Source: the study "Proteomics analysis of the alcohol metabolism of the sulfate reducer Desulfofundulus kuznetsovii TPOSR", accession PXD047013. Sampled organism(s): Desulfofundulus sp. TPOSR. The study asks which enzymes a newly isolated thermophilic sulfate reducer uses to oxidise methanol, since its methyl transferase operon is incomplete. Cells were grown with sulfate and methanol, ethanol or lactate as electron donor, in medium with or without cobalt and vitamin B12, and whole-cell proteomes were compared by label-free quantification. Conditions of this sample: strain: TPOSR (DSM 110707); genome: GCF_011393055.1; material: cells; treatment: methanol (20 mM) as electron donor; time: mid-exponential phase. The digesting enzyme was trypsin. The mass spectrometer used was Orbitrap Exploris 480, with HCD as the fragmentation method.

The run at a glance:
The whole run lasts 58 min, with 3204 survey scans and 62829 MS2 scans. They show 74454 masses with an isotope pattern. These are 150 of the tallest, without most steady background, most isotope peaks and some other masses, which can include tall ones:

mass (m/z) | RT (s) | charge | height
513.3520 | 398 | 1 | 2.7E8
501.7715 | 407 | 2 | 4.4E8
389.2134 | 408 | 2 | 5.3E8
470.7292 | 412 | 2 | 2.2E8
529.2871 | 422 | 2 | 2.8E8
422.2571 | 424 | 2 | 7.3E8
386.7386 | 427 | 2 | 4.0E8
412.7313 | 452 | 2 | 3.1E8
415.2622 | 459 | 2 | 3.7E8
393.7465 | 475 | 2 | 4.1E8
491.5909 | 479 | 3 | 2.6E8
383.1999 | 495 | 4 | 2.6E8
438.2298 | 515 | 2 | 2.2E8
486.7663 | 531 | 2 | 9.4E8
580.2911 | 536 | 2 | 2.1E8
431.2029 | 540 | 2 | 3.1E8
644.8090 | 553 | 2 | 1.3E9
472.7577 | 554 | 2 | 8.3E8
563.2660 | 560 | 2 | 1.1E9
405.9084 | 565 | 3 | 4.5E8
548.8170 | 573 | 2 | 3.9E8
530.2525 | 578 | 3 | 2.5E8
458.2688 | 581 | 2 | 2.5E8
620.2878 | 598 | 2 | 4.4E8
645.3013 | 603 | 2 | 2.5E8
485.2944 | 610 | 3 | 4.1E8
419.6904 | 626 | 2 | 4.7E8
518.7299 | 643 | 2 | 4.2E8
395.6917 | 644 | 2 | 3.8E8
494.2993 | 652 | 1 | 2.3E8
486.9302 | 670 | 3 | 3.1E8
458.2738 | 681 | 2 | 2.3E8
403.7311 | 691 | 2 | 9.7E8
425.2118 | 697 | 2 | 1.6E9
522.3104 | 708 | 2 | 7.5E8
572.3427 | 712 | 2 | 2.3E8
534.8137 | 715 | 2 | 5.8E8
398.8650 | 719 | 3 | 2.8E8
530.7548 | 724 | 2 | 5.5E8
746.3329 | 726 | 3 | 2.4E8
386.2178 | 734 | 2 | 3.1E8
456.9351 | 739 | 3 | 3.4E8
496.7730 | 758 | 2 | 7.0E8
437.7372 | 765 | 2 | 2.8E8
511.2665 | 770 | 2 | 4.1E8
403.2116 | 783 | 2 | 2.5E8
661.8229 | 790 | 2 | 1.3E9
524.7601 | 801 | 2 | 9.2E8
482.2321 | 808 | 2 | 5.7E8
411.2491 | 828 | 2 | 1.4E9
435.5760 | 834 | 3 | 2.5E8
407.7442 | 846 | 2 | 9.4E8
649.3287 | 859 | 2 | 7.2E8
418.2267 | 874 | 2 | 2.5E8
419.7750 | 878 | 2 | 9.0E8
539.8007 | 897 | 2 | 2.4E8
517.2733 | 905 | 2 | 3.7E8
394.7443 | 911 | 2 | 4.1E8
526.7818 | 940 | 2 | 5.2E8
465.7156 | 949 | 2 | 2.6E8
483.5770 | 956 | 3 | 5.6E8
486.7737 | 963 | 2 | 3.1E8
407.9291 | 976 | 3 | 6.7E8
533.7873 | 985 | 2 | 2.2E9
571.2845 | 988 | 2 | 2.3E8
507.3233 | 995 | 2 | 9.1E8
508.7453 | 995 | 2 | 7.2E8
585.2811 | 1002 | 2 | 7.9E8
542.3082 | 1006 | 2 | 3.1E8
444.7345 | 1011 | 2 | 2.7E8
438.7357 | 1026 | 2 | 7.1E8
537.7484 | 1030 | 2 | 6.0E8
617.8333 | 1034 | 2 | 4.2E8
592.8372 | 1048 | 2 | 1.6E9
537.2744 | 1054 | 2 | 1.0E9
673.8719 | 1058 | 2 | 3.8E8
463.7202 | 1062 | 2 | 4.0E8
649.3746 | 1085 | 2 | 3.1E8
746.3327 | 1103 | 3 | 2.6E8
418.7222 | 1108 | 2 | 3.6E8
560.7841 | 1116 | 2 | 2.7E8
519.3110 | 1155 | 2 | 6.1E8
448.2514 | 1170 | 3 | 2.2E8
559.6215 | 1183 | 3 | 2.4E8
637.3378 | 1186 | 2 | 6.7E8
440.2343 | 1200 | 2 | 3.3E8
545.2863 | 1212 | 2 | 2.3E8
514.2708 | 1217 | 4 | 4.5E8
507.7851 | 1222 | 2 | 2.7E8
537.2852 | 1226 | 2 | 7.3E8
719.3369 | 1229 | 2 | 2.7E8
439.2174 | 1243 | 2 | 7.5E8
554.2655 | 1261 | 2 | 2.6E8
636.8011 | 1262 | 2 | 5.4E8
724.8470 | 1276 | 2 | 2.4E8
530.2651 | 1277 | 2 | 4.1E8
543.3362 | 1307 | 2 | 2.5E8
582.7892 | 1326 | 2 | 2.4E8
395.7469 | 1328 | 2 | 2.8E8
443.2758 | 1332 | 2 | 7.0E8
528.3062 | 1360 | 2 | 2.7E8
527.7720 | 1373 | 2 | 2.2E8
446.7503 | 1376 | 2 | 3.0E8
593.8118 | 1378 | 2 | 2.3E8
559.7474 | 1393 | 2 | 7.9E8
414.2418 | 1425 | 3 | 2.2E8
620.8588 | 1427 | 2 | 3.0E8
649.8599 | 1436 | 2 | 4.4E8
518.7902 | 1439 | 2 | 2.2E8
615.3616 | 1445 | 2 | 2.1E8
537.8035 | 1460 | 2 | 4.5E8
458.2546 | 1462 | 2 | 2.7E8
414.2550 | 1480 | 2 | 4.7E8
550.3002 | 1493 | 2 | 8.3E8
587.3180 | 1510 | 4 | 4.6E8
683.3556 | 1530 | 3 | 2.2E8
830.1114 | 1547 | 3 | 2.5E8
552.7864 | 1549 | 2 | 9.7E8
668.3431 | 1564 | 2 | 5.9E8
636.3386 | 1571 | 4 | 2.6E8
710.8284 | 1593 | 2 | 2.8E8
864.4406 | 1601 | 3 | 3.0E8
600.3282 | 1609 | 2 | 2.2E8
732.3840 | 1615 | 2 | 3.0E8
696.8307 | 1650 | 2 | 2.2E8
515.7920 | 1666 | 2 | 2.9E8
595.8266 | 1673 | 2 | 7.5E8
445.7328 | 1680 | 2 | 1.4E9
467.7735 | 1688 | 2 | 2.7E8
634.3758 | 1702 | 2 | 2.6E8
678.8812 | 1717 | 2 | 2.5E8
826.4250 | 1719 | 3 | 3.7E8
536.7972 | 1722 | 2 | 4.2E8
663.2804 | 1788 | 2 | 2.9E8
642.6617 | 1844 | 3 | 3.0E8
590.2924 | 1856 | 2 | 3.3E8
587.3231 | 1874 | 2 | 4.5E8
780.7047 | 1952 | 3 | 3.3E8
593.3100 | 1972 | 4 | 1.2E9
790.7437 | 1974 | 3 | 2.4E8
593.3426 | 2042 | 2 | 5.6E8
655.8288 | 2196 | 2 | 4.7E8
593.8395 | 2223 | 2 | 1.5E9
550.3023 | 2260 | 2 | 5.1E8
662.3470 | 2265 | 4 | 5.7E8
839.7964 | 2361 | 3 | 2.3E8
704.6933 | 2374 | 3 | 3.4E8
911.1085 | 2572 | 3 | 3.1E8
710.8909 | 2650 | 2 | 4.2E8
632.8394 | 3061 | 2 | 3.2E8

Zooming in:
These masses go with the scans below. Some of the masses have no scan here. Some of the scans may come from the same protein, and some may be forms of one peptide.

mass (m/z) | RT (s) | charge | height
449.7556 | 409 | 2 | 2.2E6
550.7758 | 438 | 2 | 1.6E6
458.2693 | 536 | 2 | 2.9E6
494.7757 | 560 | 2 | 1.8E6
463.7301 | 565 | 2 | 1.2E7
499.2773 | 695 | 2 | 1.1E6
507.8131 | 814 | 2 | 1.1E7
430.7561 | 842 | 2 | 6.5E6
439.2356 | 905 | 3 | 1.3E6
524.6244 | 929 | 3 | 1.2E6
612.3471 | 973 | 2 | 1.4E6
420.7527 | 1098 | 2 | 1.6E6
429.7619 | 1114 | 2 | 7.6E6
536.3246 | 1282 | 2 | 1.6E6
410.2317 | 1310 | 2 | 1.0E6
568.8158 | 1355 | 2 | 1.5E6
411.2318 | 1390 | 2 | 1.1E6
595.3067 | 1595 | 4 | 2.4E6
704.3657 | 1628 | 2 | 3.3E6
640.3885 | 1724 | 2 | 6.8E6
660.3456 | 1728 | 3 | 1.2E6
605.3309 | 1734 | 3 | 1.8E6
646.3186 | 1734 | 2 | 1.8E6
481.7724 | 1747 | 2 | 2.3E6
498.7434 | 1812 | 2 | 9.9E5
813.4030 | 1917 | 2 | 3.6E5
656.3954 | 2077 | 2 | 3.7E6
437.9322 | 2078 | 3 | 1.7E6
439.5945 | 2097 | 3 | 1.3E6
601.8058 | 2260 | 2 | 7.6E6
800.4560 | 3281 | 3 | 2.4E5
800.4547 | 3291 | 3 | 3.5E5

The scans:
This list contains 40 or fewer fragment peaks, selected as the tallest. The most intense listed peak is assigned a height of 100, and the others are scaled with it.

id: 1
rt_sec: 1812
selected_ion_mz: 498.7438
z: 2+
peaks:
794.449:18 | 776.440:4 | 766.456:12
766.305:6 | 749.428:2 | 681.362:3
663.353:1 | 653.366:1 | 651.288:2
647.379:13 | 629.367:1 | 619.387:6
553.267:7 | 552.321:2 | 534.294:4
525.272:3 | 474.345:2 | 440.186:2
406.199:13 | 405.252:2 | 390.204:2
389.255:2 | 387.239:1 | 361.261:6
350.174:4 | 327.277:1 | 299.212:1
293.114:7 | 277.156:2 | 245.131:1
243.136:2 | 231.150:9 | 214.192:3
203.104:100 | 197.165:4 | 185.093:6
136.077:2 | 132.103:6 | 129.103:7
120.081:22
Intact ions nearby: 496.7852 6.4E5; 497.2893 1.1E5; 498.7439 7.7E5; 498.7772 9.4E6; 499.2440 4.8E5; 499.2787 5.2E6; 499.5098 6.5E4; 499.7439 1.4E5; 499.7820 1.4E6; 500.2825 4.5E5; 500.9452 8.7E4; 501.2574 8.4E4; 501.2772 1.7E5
Marked peaks:
132.103 y1 +L
651.288 b5
766.305 b6 +D
120.081 Imm-F
Top hit: KFDEMDVL
ID confidence: 65%
Other contenders: another sequence or form (35%)

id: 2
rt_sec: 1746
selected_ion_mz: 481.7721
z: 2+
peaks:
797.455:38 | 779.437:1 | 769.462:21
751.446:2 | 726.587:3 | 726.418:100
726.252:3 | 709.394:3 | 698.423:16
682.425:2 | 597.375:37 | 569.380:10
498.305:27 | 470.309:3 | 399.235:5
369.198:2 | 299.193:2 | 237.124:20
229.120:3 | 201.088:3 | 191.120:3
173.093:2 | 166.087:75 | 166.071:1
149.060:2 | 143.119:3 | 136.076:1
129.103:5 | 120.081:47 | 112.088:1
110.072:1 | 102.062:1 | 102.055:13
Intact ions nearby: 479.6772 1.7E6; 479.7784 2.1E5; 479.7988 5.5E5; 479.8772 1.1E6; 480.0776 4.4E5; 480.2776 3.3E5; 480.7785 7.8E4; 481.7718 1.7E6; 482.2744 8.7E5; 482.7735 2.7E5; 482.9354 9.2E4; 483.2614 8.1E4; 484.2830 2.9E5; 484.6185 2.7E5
Marked peaks:
166.087 y1 +F
237.124 y2 +A
399.235 b3 +RLE
498.305 b4 +V
597.375 b5 +V
299.193 b5++
726.418 b6 +E
797.455 b7 +A
709.394 b6-NH3
779.437 b7-H2O
470.309 a4
569.380 a5
698.423 a6
769.462 a7
173.093 int(EA-CO)
201.088 int(EA)
229.120 int(EV)
102.055 Imm-E
112.088 Imm-R-NH3
120.081 Imm-F
Top hit: RLEVVEAF
ID confidence: 98%

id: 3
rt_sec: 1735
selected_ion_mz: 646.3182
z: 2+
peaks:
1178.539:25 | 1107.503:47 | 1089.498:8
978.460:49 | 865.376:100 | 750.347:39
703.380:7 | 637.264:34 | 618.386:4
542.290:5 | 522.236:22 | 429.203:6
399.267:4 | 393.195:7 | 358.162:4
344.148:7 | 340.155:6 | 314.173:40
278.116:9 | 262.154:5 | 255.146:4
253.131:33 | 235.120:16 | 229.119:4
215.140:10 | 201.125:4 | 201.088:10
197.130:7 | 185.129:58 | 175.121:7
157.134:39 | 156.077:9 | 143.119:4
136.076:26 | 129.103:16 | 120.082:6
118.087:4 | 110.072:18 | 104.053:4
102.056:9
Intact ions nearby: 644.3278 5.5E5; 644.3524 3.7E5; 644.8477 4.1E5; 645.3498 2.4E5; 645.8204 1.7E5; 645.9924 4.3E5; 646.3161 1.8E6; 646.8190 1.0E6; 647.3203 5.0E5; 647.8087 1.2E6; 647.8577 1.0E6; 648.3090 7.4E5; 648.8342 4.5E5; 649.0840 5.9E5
Marked peaks:
175.121 y1 +R
262.154 y2 +S
393.195 y3 +M
522.236 y4 +E
637.264 y5 +D
750.347 y6 +L
865.376 y7 +D
978.460 y8 +I
1107.503 y9 +E
1178.539 y10 +A
185.129 b2 +LA
314.173 b3 +E
1089.498 y9-H2O
157.134 a2
201.088 int(AE)
201.125 int(ID-CO)
229.119 int(ID)
344.148 int(DLD)
358.162 int(EID)
429.203 int(AEID)
102.056 Imm-E
104.053 Imm-M
Top hit: LAEIDLDEMSR
ID confidence: 99%

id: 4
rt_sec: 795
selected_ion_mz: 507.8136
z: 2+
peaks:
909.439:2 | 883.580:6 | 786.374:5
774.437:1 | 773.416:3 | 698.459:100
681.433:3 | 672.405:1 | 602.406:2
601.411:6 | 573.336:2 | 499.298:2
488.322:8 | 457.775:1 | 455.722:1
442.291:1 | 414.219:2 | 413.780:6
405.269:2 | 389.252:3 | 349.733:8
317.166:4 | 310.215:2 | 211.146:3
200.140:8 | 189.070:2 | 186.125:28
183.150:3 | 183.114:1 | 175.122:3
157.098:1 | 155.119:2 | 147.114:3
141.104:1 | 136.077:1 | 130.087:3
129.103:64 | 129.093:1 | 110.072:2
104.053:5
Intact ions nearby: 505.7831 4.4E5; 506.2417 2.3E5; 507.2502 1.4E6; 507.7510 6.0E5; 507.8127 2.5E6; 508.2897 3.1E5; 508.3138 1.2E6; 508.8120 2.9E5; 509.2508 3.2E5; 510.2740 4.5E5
Marked peaks:
175.122 y1 +R
389.252 y3 +IT
488.322 y4 +V
601.411 y5 +I
698.459 y6 +P
349.733 y6++
413.780 y7++ +K
883.580 y8 +G
442.291 y8++
189.070 b2 +MG
317.166 b3 +K
414.219 b4 +P
681.433 y6-NH3
405.269 y7-NH3++
499.298 p-NH3++
183.150 int(PI-CO)
186.125 int(GK)
211.146 int(PI)
310.215 int(PIV)
104.053 Imm-M
Top hit: MGKPIVITR
ID confidence: 99%

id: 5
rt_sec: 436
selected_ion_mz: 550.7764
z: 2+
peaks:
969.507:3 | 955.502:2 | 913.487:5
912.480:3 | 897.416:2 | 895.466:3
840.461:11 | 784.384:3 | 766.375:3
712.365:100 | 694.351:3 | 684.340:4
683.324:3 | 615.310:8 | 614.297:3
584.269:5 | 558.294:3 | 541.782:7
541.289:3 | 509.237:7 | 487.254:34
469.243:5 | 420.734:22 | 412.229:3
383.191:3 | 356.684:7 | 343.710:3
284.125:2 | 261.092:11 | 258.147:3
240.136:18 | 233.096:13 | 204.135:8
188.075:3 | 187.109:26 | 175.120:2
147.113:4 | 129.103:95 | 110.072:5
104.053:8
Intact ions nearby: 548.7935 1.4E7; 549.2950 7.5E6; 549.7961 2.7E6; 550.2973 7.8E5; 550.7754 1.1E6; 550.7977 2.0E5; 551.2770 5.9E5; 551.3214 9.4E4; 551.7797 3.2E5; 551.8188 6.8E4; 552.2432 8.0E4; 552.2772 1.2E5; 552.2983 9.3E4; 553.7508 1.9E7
Marked peaks:
147.113 y1 +K
204.135 y2 +G
487.254 y5 +PGE
558.294 y6 +A
615.310 y7 +G
712.365 y8 +P
356.684 y8++
840.461 y9 +K
420.734 y9++
969.507 y10 +E
261.092 b2 +ME
614.297 b6
897.416 b9 +PGE
129.103 y1-H2O
187.109 y2-NH3
469.243 y5-H2O
694.351 y8-H2O
233.096 a2
240.136 int(EK-H2O)
258.147 int(EK)
284.125 int(PGE)
509.237 int(PGAPGE)
104.053 Imm-M
Top hit: MEKPGAPGEGK
ID confidence: 99%

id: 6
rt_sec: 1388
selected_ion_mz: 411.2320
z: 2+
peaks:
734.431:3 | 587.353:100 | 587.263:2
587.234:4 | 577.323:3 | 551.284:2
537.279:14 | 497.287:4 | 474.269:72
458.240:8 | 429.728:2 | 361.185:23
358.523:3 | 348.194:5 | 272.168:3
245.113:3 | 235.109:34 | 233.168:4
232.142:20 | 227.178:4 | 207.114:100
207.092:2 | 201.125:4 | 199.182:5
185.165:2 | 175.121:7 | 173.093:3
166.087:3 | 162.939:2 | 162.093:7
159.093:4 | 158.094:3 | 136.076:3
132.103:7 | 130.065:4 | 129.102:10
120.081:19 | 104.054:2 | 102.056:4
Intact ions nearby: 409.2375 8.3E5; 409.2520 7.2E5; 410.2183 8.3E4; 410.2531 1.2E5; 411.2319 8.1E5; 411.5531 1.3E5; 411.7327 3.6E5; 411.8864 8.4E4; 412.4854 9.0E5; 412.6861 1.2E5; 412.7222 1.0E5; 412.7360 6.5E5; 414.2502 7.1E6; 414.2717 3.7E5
Marked peaks:
175.121 y1 +R
232.142 y2 +G
361.185 y3 +E
474.269 y4 +L
587.353 y5 +I
734.431 y6 +F
235.109 b2 +SF
348.194 b3 +I
158.094 y1-NH3
207.114 a2
199.182 int(IL-CO)
227.178 int(IL)
102.056 Imm-E
120.081 Imm-F
Top hit: SFILEGR
ID confidence: 99%

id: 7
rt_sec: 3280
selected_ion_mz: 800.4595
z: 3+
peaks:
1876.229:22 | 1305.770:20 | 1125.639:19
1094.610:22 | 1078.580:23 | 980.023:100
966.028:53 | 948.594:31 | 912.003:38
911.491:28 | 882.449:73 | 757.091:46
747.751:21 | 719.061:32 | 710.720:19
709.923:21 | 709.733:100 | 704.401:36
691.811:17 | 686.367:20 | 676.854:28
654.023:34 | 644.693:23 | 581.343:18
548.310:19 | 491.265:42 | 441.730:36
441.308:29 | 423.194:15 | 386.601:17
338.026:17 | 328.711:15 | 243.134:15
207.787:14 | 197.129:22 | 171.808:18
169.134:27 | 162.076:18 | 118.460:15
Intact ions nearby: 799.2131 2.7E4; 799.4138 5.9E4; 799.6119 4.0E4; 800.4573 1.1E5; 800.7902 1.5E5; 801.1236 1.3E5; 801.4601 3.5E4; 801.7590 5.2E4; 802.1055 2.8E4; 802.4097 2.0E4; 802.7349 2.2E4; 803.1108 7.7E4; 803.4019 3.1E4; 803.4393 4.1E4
Marked peaks:
441.308 y4
948.594 y8
1305.770 y11 +EEV
709.923 y12++ +L
581.343 b5
882.449 b7 +WD
441.730 b7++
491.265 b8++ +V
1094.610 b9 +L
676.854 b11++ +EE
911.491 b15++
980.023 b16++ +H
1125.639 b19-H2O++
Top hit: VRPEVWDVLEEVIKEHPVLL
ID confidence: 90%

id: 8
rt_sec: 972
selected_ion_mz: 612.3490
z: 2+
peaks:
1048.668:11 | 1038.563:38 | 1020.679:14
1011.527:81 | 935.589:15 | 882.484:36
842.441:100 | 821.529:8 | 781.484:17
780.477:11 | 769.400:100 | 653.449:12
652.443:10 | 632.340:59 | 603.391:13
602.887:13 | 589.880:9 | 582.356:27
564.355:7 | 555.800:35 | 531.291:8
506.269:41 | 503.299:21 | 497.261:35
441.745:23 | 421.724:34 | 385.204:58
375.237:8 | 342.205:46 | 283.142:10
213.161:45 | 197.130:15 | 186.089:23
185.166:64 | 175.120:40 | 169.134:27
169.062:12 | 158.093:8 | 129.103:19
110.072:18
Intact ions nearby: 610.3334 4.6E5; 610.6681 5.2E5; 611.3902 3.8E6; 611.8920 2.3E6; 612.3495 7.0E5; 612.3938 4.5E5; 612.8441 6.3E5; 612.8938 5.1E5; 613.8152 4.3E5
Marked peaks:
175.120 y1 +R
375.237 y3 +LS
503.299 y4 +Q
632.340 y5 +E
769.400 y6 +H
385.204 y6++
882.484 y7 +I
441.745 y7++
1011.527 y8 +E
506.269 y8++
555.800 y9++ +V
213.161 b2 +LV
342.205 b3 +E
158.093 y1-NH3
497.261 y8-H2O++
185.166 a2
110.072 Imm-H
Top hit: LVEIHEQLSR
ID confidence: 90%

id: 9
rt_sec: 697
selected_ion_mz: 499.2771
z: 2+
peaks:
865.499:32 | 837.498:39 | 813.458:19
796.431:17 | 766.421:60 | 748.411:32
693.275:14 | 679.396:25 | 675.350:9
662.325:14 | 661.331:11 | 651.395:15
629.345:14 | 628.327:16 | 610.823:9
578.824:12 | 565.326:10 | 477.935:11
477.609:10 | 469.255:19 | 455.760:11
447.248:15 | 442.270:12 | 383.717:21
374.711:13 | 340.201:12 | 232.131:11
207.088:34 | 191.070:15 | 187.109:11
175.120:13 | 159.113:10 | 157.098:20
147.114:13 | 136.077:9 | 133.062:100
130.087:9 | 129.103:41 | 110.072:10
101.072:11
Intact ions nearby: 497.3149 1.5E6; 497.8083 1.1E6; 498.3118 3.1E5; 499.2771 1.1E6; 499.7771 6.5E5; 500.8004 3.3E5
Marked peaks:
133.062 y1 +N
232.131 y2 +V
813.458 y7
455.760 y8++ +P
469.255 b4
679.396 b6 +PI
340.201 b6++
766.421 b7 +S
383.717 b7++
865.499 b8 +V
796.431 y7-NH3
447.248 y8-NH3++
748.411 b7-H2O
374.711 b7-H2O++
157.098 a2
651.395 a6
837.498 a8
159.113 int(SV-CO)
187.109 int(SV)
101.072 Imm-Q
Top hit: SPQRPISVN
ID confidence: 99%

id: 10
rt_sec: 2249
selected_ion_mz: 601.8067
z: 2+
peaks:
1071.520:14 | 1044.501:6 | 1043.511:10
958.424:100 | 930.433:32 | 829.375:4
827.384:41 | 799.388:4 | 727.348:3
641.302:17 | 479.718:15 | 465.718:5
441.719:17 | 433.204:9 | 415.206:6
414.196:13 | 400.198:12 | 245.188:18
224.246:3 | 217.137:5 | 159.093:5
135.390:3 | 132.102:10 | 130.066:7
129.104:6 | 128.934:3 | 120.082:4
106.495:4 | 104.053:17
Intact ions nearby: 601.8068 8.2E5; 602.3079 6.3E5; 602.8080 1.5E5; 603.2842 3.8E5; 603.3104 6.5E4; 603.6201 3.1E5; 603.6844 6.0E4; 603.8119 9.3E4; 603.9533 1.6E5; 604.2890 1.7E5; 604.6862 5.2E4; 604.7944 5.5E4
Marked peaks:
132.102 y1 +L
245.188 y2 +I
415.206 b4
641.302 b6 +PE
827.384 b7 +W
414.196 b7++
958.424 b8 +M
479.718 b8++
799.388 a7
930.433 a8
104.053 Imm-M
159.093 Imm-W
Top hit: SGNRPEWMIL
ID confidence: 99%

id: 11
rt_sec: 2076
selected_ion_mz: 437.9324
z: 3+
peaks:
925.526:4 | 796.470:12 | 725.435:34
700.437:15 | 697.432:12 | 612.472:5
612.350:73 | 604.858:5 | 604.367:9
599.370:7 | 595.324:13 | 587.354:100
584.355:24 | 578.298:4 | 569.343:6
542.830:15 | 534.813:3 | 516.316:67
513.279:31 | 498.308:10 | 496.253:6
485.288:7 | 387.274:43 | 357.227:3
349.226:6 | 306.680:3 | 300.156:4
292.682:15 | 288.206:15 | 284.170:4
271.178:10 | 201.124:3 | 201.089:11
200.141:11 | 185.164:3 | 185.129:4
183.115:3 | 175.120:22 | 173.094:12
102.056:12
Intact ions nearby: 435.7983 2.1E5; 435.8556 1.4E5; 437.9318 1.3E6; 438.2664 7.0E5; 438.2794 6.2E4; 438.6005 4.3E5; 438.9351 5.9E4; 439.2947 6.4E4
Marked peaks:
175.120 y1 +R
288.206 y2 +I
387.274 y3 +V
516.316 y4 +E
587.354 y5 +A
700.437 y6 +L
542.830 y9++ +REV
599.370 y10++ +I
513.279 b4
612.350 b5 +V
306.680 b5++
725.435 b6 +L
796.470 b7 +A
925.526 b8 +E
569.343 b10++ +VI
271.178 y2-NH3
498.308 y4-H2O
496.253 b4-NH3
595.324 b5-NH3
200.141 a2
485.288 a4
584.355 a5
173.094 int(AE-CO)
185.129 int(LA)
201.089 int(AE)
300.156 int(AEV)
102.056 Imm-E
Top hit: NIREVLAEVIR
ID confidence: 99%

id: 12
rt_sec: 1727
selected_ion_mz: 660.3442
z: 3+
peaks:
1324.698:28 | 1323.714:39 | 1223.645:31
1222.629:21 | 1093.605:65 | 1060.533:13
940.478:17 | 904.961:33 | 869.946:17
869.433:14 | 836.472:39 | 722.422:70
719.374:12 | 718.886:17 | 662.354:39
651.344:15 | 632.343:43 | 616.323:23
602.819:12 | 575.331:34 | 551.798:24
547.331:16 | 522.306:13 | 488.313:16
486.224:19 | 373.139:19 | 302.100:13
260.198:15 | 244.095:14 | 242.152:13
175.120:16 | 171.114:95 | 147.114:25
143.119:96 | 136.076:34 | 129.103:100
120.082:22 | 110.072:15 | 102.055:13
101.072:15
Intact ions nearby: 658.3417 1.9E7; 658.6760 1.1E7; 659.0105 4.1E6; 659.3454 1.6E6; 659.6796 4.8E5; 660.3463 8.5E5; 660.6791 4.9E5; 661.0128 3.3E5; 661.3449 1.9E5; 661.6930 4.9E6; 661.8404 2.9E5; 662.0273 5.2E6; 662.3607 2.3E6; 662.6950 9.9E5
Marked peaks:
147.114 y1 +K
260.198 y2 +L
488.313 y4 +DL
722.422 y6 +PH
836.472 y7 +N
1093.605 y10 +GSI
1323.714 y12 +TE
662.354 y12++
718.886 y13++ +L
869.433 y16++ +GDE
904.961 y17++ +A
940.478 y18++ +A
171.114 b2 +VA
242.152 b3 +A
129.103 y1-H2O
602.819 y11-H2O++
143.119 a2
244.095 int(AGD)
302.100 int(GDE)
373.139 int(AGDE)
102.055 Imm-E
110.072 Imm-H
Top hit: VAAGDELTEGSINPHDLLK
ID confidence: 99%

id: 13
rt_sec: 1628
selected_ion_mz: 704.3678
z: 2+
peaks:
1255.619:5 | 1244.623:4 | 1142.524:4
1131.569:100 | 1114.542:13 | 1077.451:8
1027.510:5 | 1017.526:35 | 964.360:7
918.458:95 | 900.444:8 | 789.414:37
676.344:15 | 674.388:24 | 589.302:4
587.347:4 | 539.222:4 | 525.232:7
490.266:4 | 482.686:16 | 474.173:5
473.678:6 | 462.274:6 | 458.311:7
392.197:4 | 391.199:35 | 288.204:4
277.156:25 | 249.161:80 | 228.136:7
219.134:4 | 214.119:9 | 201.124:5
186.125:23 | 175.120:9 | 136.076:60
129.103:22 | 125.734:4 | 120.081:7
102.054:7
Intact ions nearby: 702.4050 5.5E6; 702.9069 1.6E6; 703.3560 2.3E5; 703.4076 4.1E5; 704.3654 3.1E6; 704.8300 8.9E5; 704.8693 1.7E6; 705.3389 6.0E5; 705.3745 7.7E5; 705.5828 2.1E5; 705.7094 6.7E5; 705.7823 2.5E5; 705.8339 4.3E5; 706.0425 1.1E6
Marked peaks:
175.120 y1 +R
288.204 y2 +L
458.311 y4 +AV
587.347 y5 +E
674.388 y6 +S
789.414 y7 +D
918.458 y8 +E
1017.526 y9 +V
1131.569 y10 +N
277.156 b2 +YI
391.199 b3 +N
490.266 b4 +V
900.444 y8-H2O
1114.542 y10-NH3
249.161 a2
462.274 a4
186.125 int(NV-CO)
214.119 int(NV)
228.136 int(IN)
102.054 Imm-E
136.076 Imm-Y
Top hit: YINVEDSEAVLR
ID confidence: 90%

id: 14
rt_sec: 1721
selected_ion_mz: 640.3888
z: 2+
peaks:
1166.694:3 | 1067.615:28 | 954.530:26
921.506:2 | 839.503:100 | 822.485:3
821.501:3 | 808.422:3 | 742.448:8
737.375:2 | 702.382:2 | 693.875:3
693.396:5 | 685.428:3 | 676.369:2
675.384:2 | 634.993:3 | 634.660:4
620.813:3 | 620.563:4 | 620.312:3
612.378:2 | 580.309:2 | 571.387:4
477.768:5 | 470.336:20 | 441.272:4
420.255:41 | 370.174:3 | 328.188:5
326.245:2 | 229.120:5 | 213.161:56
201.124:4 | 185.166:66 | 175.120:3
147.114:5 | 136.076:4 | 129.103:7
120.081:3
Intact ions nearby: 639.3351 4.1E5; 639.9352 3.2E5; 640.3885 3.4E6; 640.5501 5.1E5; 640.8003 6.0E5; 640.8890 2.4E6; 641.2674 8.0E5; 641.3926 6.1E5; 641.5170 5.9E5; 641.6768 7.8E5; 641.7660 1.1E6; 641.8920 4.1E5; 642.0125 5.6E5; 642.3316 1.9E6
Marked peaks:
147.114 y1 +K
470.336 y4 +PLI
571.387 y5 +T
685.428 y6 +N
742.448 y7 +G
839.503 y8 +P
420.255 y8++
954.530 y9 +D
477.768 y9++
1067.615 y10 +I
1166.694 y11 +V
213.161 b2 +IV
326.245 b3 +I
441.272 b4 +D
129.103 y1-H2O
185.166 a2
201.124 int(ID-CO)
229.120 int(ID)
328.188 int(VID)
370.174 int(PGNT)
580.309 int(PGNTPL)
Top hit: IVIDPGNTPLIK
ID confidence: 99%

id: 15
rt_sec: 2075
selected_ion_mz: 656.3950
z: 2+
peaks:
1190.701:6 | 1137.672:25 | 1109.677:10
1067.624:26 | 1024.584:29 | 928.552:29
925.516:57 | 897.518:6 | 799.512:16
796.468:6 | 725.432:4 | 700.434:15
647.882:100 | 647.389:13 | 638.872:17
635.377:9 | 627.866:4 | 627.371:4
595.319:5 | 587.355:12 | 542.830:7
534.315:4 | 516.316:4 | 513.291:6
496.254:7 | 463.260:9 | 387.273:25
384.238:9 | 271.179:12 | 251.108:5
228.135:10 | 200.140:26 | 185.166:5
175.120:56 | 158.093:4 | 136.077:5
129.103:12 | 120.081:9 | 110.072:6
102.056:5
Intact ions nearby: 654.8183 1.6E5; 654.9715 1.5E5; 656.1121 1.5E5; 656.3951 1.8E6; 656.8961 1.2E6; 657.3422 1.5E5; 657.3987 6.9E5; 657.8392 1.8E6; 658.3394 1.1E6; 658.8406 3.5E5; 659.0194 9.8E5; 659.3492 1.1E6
Same neutral mass as scan 11, at another charge and at about the same time. The peaks in common include that scan's b7, b8, y1, y3, y4, y5, y6 and y9++.
Marked peaks:
175.120 y1 +R
387.273 y3 +VI
516.316 y4 +E
587.355 y5 +A
700.434 y6 +L
799.512 y7 +V
928.552 y8 +E
542.830 y9++ +R
228.135 b2 +NI
384.238 b3 +R
725.432 b6 +EVL
796.468 b7 +A
925.516 b8 +E
463.260 b8++
1024.584 b9 +V
1137.672 b10 +I
158.093 y1-NH3
271.179 y2-NH3
1067.624 y9-NH3
534.315 y9-NH3++
496.254 b4-NH3
595.319 b5-NH3
200.140 a2
897.518 a8
1109.677 a10
647.389 p-H2O++
647.882 p-NH3++
102.056 Imm-E
Top hit: NIREVLAEVIR
ID confidence: 99%

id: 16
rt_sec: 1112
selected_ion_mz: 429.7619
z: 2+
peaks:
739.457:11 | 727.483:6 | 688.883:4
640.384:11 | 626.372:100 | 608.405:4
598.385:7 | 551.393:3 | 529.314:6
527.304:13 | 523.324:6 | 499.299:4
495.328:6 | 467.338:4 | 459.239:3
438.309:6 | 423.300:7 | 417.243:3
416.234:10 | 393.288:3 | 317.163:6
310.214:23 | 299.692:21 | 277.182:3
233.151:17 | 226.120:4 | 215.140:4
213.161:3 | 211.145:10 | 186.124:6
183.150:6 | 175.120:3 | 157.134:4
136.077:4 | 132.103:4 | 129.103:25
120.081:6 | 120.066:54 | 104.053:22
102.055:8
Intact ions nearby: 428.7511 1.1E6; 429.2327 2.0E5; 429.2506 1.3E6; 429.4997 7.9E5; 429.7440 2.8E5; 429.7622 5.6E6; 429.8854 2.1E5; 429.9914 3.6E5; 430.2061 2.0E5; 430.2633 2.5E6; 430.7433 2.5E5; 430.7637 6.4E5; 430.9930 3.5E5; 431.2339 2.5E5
Marked peaks:
120.066 y1 +T
233.151 y2 +I
317.163 b3 +MGK
527.304 b5 +PI
626.372 b6 +V
739.457 b7 +I
102.055 y1-H2O
215.140 y2-H2O
183.150 int(PI-CO)
186.124 int(GK)
211.145 int(PI)
213.161 int(IV)
310.214 int(PIV)
423.300 int(PIVI)
438.309 int(KPIV)
104.053 Imm-M
Top hit: MGKPIVIT
ID confidence: 98%

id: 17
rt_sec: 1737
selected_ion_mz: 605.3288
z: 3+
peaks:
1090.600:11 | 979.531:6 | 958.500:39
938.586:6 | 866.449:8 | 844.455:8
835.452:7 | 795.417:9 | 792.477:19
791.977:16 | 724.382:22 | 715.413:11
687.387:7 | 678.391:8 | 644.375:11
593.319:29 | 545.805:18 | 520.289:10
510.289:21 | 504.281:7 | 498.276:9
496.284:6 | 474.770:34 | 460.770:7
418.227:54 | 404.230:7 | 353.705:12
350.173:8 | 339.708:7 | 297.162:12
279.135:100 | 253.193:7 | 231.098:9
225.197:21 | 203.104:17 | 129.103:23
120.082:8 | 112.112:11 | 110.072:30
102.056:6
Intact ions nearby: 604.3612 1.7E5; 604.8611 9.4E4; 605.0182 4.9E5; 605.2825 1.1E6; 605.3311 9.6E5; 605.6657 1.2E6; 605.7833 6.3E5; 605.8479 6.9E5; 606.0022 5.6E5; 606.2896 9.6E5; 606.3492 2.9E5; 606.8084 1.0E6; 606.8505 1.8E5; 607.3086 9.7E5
Marked peaks:
724.382 y6
795.417 y7 +A
866.449 y8 +A
979.531 y9 +L
593.319 b5
297.162 b5++
353.705 b6++ +I
835.452 b7 +E
418.227 b7++
474.770 b8++ +L
510.289 b9++ +A
1090.600 b10 +A
545.805 b10++
687.387 b13++ +PVS
102.056 a1
520.289 int(PVSHV)
110.072 Imm-H
Top hit: ERLGHIELAAPVSHVW
ID confidence: 90%

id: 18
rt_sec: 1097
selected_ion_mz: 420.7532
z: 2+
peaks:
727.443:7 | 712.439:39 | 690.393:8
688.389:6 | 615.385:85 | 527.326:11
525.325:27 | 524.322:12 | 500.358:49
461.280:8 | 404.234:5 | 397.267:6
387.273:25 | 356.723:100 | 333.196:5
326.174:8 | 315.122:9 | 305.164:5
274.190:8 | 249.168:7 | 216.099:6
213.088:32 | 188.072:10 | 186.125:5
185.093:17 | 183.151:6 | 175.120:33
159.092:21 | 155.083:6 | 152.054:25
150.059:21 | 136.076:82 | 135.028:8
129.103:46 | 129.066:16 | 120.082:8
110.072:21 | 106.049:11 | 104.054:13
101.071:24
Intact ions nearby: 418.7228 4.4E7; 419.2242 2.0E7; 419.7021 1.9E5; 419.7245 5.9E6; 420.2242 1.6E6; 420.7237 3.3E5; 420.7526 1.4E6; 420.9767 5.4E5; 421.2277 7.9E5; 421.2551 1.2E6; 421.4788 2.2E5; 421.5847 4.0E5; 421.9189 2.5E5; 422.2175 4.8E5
Marked peaks:
175.120 y1 +R
274.190 y2 +V
387.273 y3 +I
500.358 y4 +I
615.385 y5 +D
712.439 y6 +P
356.723 y6++
129.066 b2 +GA
101.071 a2
185.093 int(PD-CO)
213.088 int(PD)
326.174 int(PDI)
Top hit: GAPDIIVR
ID confidence: 99%

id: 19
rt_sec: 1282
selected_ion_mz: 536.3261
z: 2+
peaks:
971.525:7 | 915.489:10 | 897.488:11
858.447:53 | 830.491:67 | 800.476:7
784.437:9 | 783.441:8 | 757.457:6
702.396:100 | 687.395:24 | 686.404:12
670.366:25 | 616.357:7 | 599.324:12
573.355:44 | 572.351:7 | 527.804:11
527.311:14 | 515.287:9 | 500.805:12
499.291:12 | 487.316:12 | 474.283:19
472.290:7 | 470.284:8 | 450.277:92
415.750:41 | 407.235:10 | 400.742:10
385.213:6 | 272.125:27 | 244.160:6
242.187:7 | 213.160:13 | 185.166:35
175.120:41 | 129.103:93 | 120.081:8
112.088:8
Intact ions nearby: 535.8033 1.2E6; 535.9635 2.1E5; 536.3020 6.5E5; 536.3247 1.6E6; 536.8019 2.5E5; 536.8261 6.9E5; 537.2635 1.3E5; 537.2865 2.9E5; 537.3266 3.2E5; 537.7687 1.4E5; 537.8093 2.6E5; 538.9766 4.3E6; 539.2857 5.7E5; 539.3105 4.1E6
Marked peaks:
175.120 y1 +R
474.283 y3 +WI
573.355 y4 +V
702.396 y5 +E
830.491 y6 +K
415.750 y6++
472.290 y7++ +I
500.805 y8++ +G
499.291 b5
784.437 b7 +VW
407.235 y6-NH3++
527.311 p-H2O++
527.804 p-NH3++
242.187 int(IK)
112.088 Imm-R-NH3
Top hit: AGIKEVWIR
ID confidence: 90%

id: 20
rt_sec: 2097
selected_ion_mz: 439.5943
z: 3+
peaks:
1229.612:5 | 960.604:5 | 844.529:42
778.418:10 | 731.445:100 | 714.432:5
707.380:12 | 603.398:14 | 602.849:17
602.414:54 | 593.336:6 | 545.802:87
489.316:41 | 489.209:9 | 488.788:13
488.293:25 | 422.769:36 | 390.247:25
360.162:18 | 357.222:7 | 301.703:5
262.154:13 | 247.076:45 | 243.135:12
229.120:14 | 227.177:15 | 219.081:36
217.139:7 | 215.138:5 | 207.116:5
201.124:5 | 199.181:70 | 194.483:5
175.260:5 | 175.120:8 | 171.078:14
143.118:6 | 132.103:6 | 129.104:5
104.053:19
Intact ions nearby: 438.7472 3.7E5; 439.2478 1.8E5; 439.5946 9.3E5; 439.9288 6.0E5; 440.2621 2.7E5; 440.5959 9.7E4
Marked peaks:
175.120 y1 +R
262.154 y2 +S
390.247 y3 +K
489.316 y4 +V
301.703 y5++ +L
731.445 y6 +E
844.529 y7 +L
422.769 y7++
488.293 y8++ +M
545.802 y9++ +D
227.177 b2 +LL
357.222 y6-H2O++
593.336 y10-H2O++
199.181 a2
201.124 int(LD-CO)
215.138 int(LE-CO)
219.081 int(DM-CO)
229.120 int(LD)
243.135 int(LE)
247.076 int(DM)
360.162 int(LDM)
104.053 Imm-M
Top hit: LLDMLELVKSR
ID confidence: 99%

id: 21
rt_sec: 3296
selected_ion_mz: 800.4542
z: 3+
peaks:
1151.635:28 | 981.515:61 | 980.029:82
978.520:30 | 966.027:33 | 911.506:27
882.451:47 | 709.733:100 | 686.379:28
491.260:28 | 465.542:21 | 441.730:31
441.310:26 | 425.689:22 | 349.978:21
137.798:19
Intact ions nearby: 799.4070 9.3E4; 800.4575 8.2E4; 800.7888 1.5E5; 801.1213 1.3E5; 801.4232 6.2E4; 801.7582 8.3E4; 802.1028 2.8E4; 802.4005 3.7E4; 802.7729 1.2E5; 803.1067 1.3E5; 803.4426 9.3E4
The same precursor as scan 7 and at about the same time. Recurring here: scan 7's b7, b7++, b8++, b15++, b16++ and y4.
Marked peaks:
441.310 y4
882.451 b7
441.730 b7++
981.515 b8 +V
491.260 b8++
911.506 b15++
980.029 b16++ +H
Top hit: VRPEVWDVLEEVIKEHPVLL
ID confidence: 60%
Other contenders: another sequence or form (40%)

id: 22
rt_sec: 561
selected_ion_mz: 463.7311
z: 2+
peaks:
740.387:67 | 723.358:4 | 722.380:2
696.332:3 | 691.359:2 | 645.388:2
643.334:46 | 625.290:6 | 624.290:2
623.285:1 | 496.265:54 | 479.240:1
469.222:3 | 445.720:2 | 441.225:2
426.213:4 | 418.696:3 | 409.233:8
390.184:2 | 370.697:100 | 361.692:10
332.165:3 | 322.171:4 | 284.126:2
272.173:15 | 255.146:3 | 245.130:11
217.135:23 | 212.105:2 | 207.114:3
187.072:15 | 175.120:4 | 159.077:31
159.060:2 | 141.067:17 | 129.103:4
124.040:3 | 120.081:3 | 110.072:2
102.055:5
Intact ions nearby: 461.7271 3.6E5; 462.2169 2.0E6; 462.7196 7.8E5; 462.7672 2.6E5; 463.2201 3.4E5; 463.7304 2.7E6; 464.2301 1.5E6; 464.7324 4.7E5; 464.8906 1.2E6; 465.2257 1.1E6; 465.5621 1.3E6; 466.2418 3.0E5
Marked peaks:
175.120 y1 +R
272.173 y2 +P
409.233 y3 +H
496.265 y4 +S
643.334 y5 +F
322.171 y5++
740.387 y6 +P
370.697 y6++
187.072 b2 +GE
284.126 b3 +P
255.146 y2-NH3
479.240 y4-NH3
722.380 y6-H2O
723.358 y6-NH3
361.692 y6-H2O++
426.213 y7-H2O++
159.077 a2
217.135 int(PF-CO)
245.130 int(PF)
469.222 int(PFSH)
102.055 Imm-E
110.072 Imm-H
120.081 Imm-F
Top hit: GEPFSHPR
ID confidence: 99%

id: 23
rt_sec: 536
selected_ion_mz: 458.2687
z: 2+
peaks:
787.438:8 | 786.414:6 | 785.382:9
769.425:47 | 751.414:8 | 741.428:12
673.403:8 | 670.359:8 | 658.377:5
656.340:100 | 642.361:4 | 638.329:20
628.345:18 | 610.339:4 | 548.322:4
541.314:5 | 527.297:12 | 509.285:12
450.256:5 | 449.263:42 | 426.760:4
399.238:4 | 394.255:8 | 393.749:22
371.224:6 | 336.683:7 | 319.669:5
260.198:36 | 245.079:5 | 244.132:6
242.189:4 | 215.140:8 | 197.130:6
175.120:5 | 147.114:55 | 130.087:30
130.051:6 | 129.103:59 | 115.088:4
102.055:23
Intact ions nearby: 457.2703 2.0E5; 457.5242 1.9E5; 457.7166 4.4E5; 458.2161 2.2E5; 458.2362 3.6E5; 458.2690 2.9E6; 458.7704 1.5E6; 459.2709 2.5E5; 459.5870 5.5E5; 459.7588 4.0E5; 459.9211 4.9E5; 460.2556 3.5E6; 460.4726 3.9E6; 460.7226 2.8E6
Marked peaks:
147.114 y1 +K
260.198 y2 +L
673.403 y5 +RQE
393.749 y6++ +L
399.238 b3 +ELR
527.297 b4 +Q
656.340 b5 +E
769.425 b6 +L
129.103 y1-H2O
130.087 y1-NH3
242.189 y2-H2O
509.285 b4-H2O
638.329 b5-H2O
319.669 b5-H2O++
751.414 b6-H2O
102.055 a1
215.140 a2
628.345 a5
741.428 a6
449.263 p-H2O++
Top hit: ELRQELK
ID confidence: 90%

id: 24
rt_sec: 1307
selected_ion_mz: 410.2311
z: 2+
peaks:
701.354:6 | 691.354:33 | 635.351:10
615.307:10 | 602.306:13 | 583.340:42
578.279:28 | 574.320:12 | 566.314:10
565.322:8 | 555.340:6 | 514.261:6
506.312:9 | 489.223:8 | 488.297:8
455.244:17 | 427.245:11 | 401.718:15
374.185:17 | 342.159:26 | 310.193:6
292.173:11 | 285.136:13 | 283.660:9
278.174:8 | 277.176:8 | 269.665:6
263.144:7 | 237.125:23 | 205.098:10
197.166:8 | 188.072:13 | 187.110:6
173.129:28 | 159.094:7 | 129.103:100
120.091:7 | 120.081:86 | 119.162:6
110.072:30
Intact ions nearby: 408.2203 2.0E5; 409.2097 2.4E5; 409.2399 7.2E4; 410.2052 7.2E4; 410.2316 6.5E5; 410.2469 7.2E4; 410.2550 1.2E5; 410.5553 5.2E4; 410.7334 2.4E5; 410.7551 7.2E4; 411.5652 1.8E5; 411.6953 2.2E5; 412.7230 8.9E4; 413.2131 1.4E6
Marked peaks:
237.125 y2 +FA
374.185 y3 +H
578.279 y5 +GF
691.354 y6 +L
583.340 b5
292.173 b5++
566.314 b5-NH3
283.660 b5-NH3++
401.718 p-NH3++
205.098 int(GF)
285.136 int(FH)
342.159 int(GFH)
455.244 int(LGFH)
110.072 Imm-H
120.081 Imm-F
Top hit: KLGFHFA
ID confidence: 95%

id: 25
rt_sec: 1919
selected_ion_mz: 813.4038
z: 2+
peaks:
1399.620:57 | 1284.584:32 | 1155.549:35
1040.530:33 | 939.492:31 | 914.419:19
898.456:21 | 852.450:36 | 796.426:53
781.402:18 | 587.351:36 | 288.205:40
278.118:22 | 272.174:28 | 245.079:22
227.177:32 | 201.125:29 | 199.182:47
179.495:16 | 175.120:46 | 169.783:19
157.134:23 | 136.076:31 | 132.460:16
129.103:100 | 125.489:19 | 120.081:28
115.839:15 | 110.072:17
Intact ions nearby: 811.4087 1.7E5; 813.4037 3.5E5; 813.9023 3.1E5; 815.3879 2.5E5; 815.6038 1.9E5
Marked peaks:
175.120 y1 +R
288.205 y2 +I
781.402 y6
852.450 y7 +A
939.492 y8 +S
1040.530 y9 +T
1155.549 y10 +D
1284.584 y11 +E
1399.620 y12 +D
227.177 b2 +LL
199.182 a2
245.079 int(DE)
120.081 Imm-F
Top hit: LLDEDTSATNFMIR
ID confidence: 99%

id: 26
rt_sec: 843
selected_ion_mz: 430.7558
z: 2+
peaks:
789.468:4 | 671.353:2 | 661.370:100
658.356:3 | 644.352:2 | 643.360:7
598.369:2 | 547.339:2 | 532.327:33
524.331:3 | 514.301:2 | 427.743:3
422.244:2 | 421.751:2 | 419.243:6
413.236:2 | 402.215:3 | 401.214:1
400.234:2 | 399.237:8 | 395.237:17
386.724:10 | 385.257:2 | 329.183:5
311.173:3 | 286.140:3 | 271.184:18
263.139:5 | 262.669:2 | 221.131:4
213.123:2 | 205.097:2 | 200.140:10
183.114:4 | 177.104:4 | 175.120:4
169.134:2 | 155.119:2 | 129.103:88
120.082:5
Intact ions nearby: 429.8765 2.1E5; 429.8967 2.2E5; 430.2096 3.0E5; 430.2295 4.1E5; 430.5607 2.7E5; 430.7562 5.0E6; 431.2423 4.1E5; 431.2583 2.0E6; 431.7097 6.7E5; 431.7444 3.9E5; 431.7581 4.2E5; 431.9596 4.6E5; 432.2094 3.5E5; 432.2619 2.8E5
Marked peaks:
263.139 y2 +PF
419.243 y3 +R
532.327 y4 +I
661.370 y5 +E
789.468 y6 +K
395.237 y6++
200.140 b2 +AK
329.183 b3 +E
598.369 b5 +IR
402.215 y3-NH3
643.360 y5-H2O
386.724 y6-NH3++
183.114 b2-NH3
311.173 b3-H2O
213.123 b4-NH3++
421.751 p-H2O++
422.244 p-NH3++
399.237 int(EIR)
120.082 Imm-F
Top hit: AKEIRPF
ID confidence: 99%

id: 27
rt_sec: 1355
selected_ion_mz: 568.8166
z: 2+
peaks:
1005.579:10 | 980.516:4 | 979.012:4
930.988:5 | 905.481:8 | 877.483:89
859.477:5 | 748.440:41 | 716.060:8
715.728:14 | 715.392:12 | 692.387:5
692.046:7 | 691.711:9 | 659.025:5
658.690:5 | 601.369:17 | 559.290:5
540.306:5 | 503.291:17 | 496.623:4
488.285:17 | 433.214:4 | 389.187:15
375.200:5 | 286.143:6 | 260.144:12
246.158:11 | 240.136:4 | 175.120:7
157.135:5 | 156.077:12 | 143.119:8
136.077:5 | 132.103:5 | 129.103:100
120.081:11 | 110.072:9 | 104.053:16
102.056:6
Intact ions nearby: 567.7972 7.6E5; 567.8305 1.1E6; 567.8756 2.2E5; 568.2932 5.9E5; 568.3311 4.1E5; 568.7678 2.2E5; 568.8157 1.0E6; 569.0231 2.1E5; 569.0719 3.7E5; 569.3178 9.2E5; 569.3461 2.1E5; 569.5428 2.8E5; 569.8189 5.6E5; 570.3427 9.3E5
Marked peaks:
175.120 y1 +R
246.158 y2 +A
375.200 y3 +E
488.285 y4 +L
601.369 y5 +I
748.440 y6 +F
877.483 y7 +E
1005.579 y8 +K
503.291 y8++
260.144 b2 +MK
389.187 b3 +E
859.477 y7-H2O
102.056 Imm-E
104.053 Imm-M
120.081 Imm-F
Top hit: MKEFILEAR
ID confidence: 90%

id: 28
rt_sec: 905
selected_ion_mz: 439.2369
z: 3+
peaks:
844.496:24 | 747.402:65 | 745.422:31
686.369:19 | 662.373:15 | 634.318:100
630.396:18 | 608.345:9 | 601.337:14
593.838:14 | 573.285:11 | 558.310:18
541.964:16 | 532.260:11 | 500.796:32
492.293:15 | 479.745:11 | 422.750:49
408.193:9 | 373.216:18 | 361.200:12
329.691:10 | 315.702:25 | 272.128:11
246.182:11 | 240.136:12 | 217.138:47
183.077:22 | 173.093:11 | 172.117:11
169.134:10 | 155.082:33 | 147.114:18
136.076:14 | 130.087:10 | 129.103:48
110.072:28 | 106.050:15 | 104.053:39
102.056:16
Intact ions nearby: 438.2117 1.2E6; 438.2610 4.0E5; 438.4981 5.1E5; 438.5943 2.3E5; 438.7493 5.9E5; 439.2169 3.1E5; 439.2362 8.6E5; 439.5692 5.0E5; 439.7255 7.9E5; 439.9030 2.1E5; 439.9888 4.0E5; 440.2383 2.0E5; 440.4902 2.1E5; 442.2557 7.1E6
Marked peaks:
147.114 y1 +K
246.182 y2 +V
630.396 y5 +VRE
315.702 y5++
745.422 y6 +D
373.216 y6++
844.496 y7 +V
422.750 y7++
500.796 y9++ +GV
558.310 y10++ +D
129.103 y1-H2O
130.087 y1-NH3
183.077 b2-H2O
102.056 a1
173.093 a2
272.128 int(DGV)
Top hit: EADGVVDVREVK
ID confidence: 99%

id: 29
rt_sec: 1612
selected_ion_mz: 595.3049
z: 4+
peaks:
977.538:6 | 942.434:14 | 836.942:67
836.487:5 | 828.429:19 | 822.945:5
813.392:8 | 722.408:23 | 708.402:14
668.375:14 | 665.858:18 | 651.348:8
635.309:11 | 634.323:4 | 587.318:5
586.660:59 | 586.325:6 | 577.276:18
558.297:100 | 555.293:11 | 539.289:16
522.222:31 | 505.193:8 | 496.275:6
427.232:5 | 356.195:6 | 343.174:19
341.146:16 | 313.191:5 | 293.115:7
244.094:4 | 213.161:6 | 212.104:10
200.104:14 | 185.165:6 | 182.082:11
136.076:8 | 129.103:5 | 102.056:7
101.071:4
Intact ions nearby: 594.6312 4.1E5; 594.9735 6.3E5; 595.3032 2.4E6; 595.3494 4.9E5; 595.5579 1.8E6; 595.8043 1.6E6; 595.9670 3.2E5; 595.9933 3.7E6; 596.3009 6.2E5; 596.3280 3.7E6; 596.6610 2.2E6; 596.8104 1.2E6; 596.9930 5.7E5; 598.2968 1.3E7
Marked peaks:
313.191 y5++
244.094 b3 +AGD
813.392 b9
942.434 b10 +E
129.103 y1-H2O
101.071 a2
102.056 Imm-E
Top hit: AGDRVAAGDELTEGSINPHDLLK
ID confidence: 60%
Other contenders: another sequence or form (40%)

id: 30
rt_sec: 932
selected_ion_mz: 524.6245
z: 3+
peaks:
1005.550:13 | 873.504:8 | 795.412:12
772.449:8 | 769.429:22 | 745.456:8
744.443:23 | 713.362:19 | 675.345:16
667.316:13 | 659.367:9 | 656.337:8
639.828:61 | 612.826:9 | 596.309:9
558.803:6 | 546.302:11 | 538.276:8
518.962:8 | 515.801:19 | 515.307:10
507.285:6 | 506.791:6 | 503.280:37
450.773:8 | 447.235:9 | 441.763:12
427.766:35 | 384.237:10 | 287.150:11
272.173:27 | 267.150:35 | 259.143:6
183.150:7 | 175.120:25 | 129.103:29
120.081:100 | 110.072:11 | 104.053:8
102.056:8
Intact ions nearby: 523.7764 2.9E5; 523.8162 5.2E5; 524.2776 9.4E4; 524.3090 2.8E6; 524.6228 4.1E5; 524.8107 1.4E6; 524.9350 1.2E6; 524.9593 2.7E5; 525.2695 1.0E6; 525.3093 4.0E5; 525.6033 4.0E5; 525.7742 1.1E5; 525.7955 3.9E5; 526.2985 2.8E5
Marked peaks:
175.120 y1 +R
447.235 y4 +SGQ
546.302 y5 +V
675.345 y6 +E
656.337 b5
769.429 b6 +L
102.056 a1
Top hit: ELRQELKEVSGQR
ID confidence: 90%

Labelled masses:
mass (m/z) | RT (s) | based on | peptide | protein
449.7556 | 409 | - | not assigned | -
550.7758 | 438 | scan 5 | MEKPGAPGEGK | rpoC
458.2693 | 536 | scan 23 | ELRQELK | rpoC
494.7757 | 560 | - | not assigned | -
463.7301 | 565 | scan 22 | GEPFSHPR | Tungsten cofactor oxidoreducase radical SAM maturase (A0A1M6IQS3)
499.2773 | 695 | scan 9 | SPQRPISVN | Tungsten cofactor oxidoreducase radical SAM maturase (A0A1M6IQS3)
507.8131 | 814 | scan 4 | MGKPIVITR | Tungsten cofactor oxidoreducase radical SAM maturase (A0A1M6IQS3)
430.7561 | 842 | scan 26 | AKEIRPF | Tungsten cofactor oxidoreducase radical SAM maturase (A0A1M6IQS3)
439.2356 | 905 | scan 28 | EADGVVDVREVK | rpoC
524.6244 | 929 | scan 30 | ELRQELKEVSGQR | rpoC
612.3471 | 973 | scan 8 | LVEIHEQLSR | ABC transporter ATP-binding protein (A0A1M6E5T2)
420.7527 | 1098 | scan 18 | GAPDIIVR | rpoC
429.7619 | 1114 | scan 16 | MGKPIVIT | Tungsten cofactor oxidoreducase radical SAM maturase (A0A1M6IQS3)
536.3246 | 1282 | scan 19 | AGIKEVWIR | rpoC
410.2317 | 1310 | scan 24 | KLGFHFA | rpoC
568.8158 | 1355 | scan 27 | MKEFILEAR | ABC transporter ATP-binding protein (A0A1M6E5T2)
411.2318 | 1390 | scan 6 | SFILEGR | Predicted ATPase of the ABC class (A0A1M6BNC2)
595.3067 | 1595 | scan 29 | AGDRVAAGDELTEGSINPHDLLK (uncertain) | rpoC, if the peptide is right
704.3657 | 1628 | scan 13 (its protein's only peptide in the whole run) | YINVEDSEAVLR | Serine protease, ClpP class (A0A1M6BTW3) (rests on one peptide)
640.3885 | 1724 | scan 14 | IVIDPGNTPLIK | rpoC
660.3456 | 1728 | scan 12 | VAAGDELTEGSINPHDLLK | rpoC
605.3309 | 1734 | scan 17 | ERLGHIELAAPVSHVW | rpoC
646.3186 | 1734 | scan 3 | LAEIDLDEMSR | rpoC
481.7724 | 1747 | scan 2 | RLEVVEAF | rpoC
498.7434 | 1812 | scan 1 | KFDEMDVL (uncertain) | Antitoxin (A0A1M6MNP8), if the peptide is right
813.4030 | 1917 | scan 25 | LLDEDTSATNFMIR | Predicted ATPase of the ABC class (A0A1M6BNC2)
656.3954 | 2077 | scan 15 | NIREVLAEVIR | Antitoxin (A0A1M6MNP8)
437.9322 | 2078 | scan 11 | NIREVLAEVIR | Antitoxin (A0A1M6MNP8)
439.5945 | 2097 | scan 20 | LLDMLELVKSR | Tungsten cofactor oxidoreducase radical SAM maturase (A0A1M6IQS3)
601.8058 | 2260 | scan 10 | SGNRPEWMIL | rpoC
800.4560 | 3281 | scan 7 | VRPEVWDVLEEVIKEHPVLL | rpoC
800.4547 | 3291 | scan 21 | VRPEVWDVLEEVIKEHPVLL (uncertain) | rpoC, if the peptide is right

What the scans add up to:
- Scans 2, 3, 5, 7, 10, 12, 14, 17, 18, 19, 23, 24, 28 and 30: 14 peptides of DNA-directed RNA polymerase subunit beta' (rpoC, A0A1M6LZ86, Desulfofundulus thermosubterraneus). These scans cover residues 90-105, 135-146, 179-202, 209-216, 219-228, 275-282, 393-412, 504-514, 601-607, 835-843, 929-940 and 973-991 of its 1169 residues. Scans 21 and 29 may belong here too.
- Scans 4, 9, 16, 20, 22 and 26: 6 peptides of Tungsten cofactor oxidoreducase radical SAM maturase (SAMN02745219_02400, A0A1M6IQS3, Desulfofundulus thermosubterraneus). These scans cover residues 2-10, 14-22, 119-137 and 325-331 of its 404 residues.
- Scans 6 and 25: 2 peptides of Predicted ATPase of the ABC class (SAMN02745219_00454, A0A1M6BNC2, Desulfofundulus thermosubterraneus). These scans cover residues 350-363 and 459-465 of its 572 residues.
- Scans 8 and 27: 2 peptides of ABC transporter ATP-binding protein (SAMN02745219_01112, A0A1M6E5T2, Desulfofundulus thermosubterraneus). These scans cover residues 1-9 and 245-254 of its 307 residues.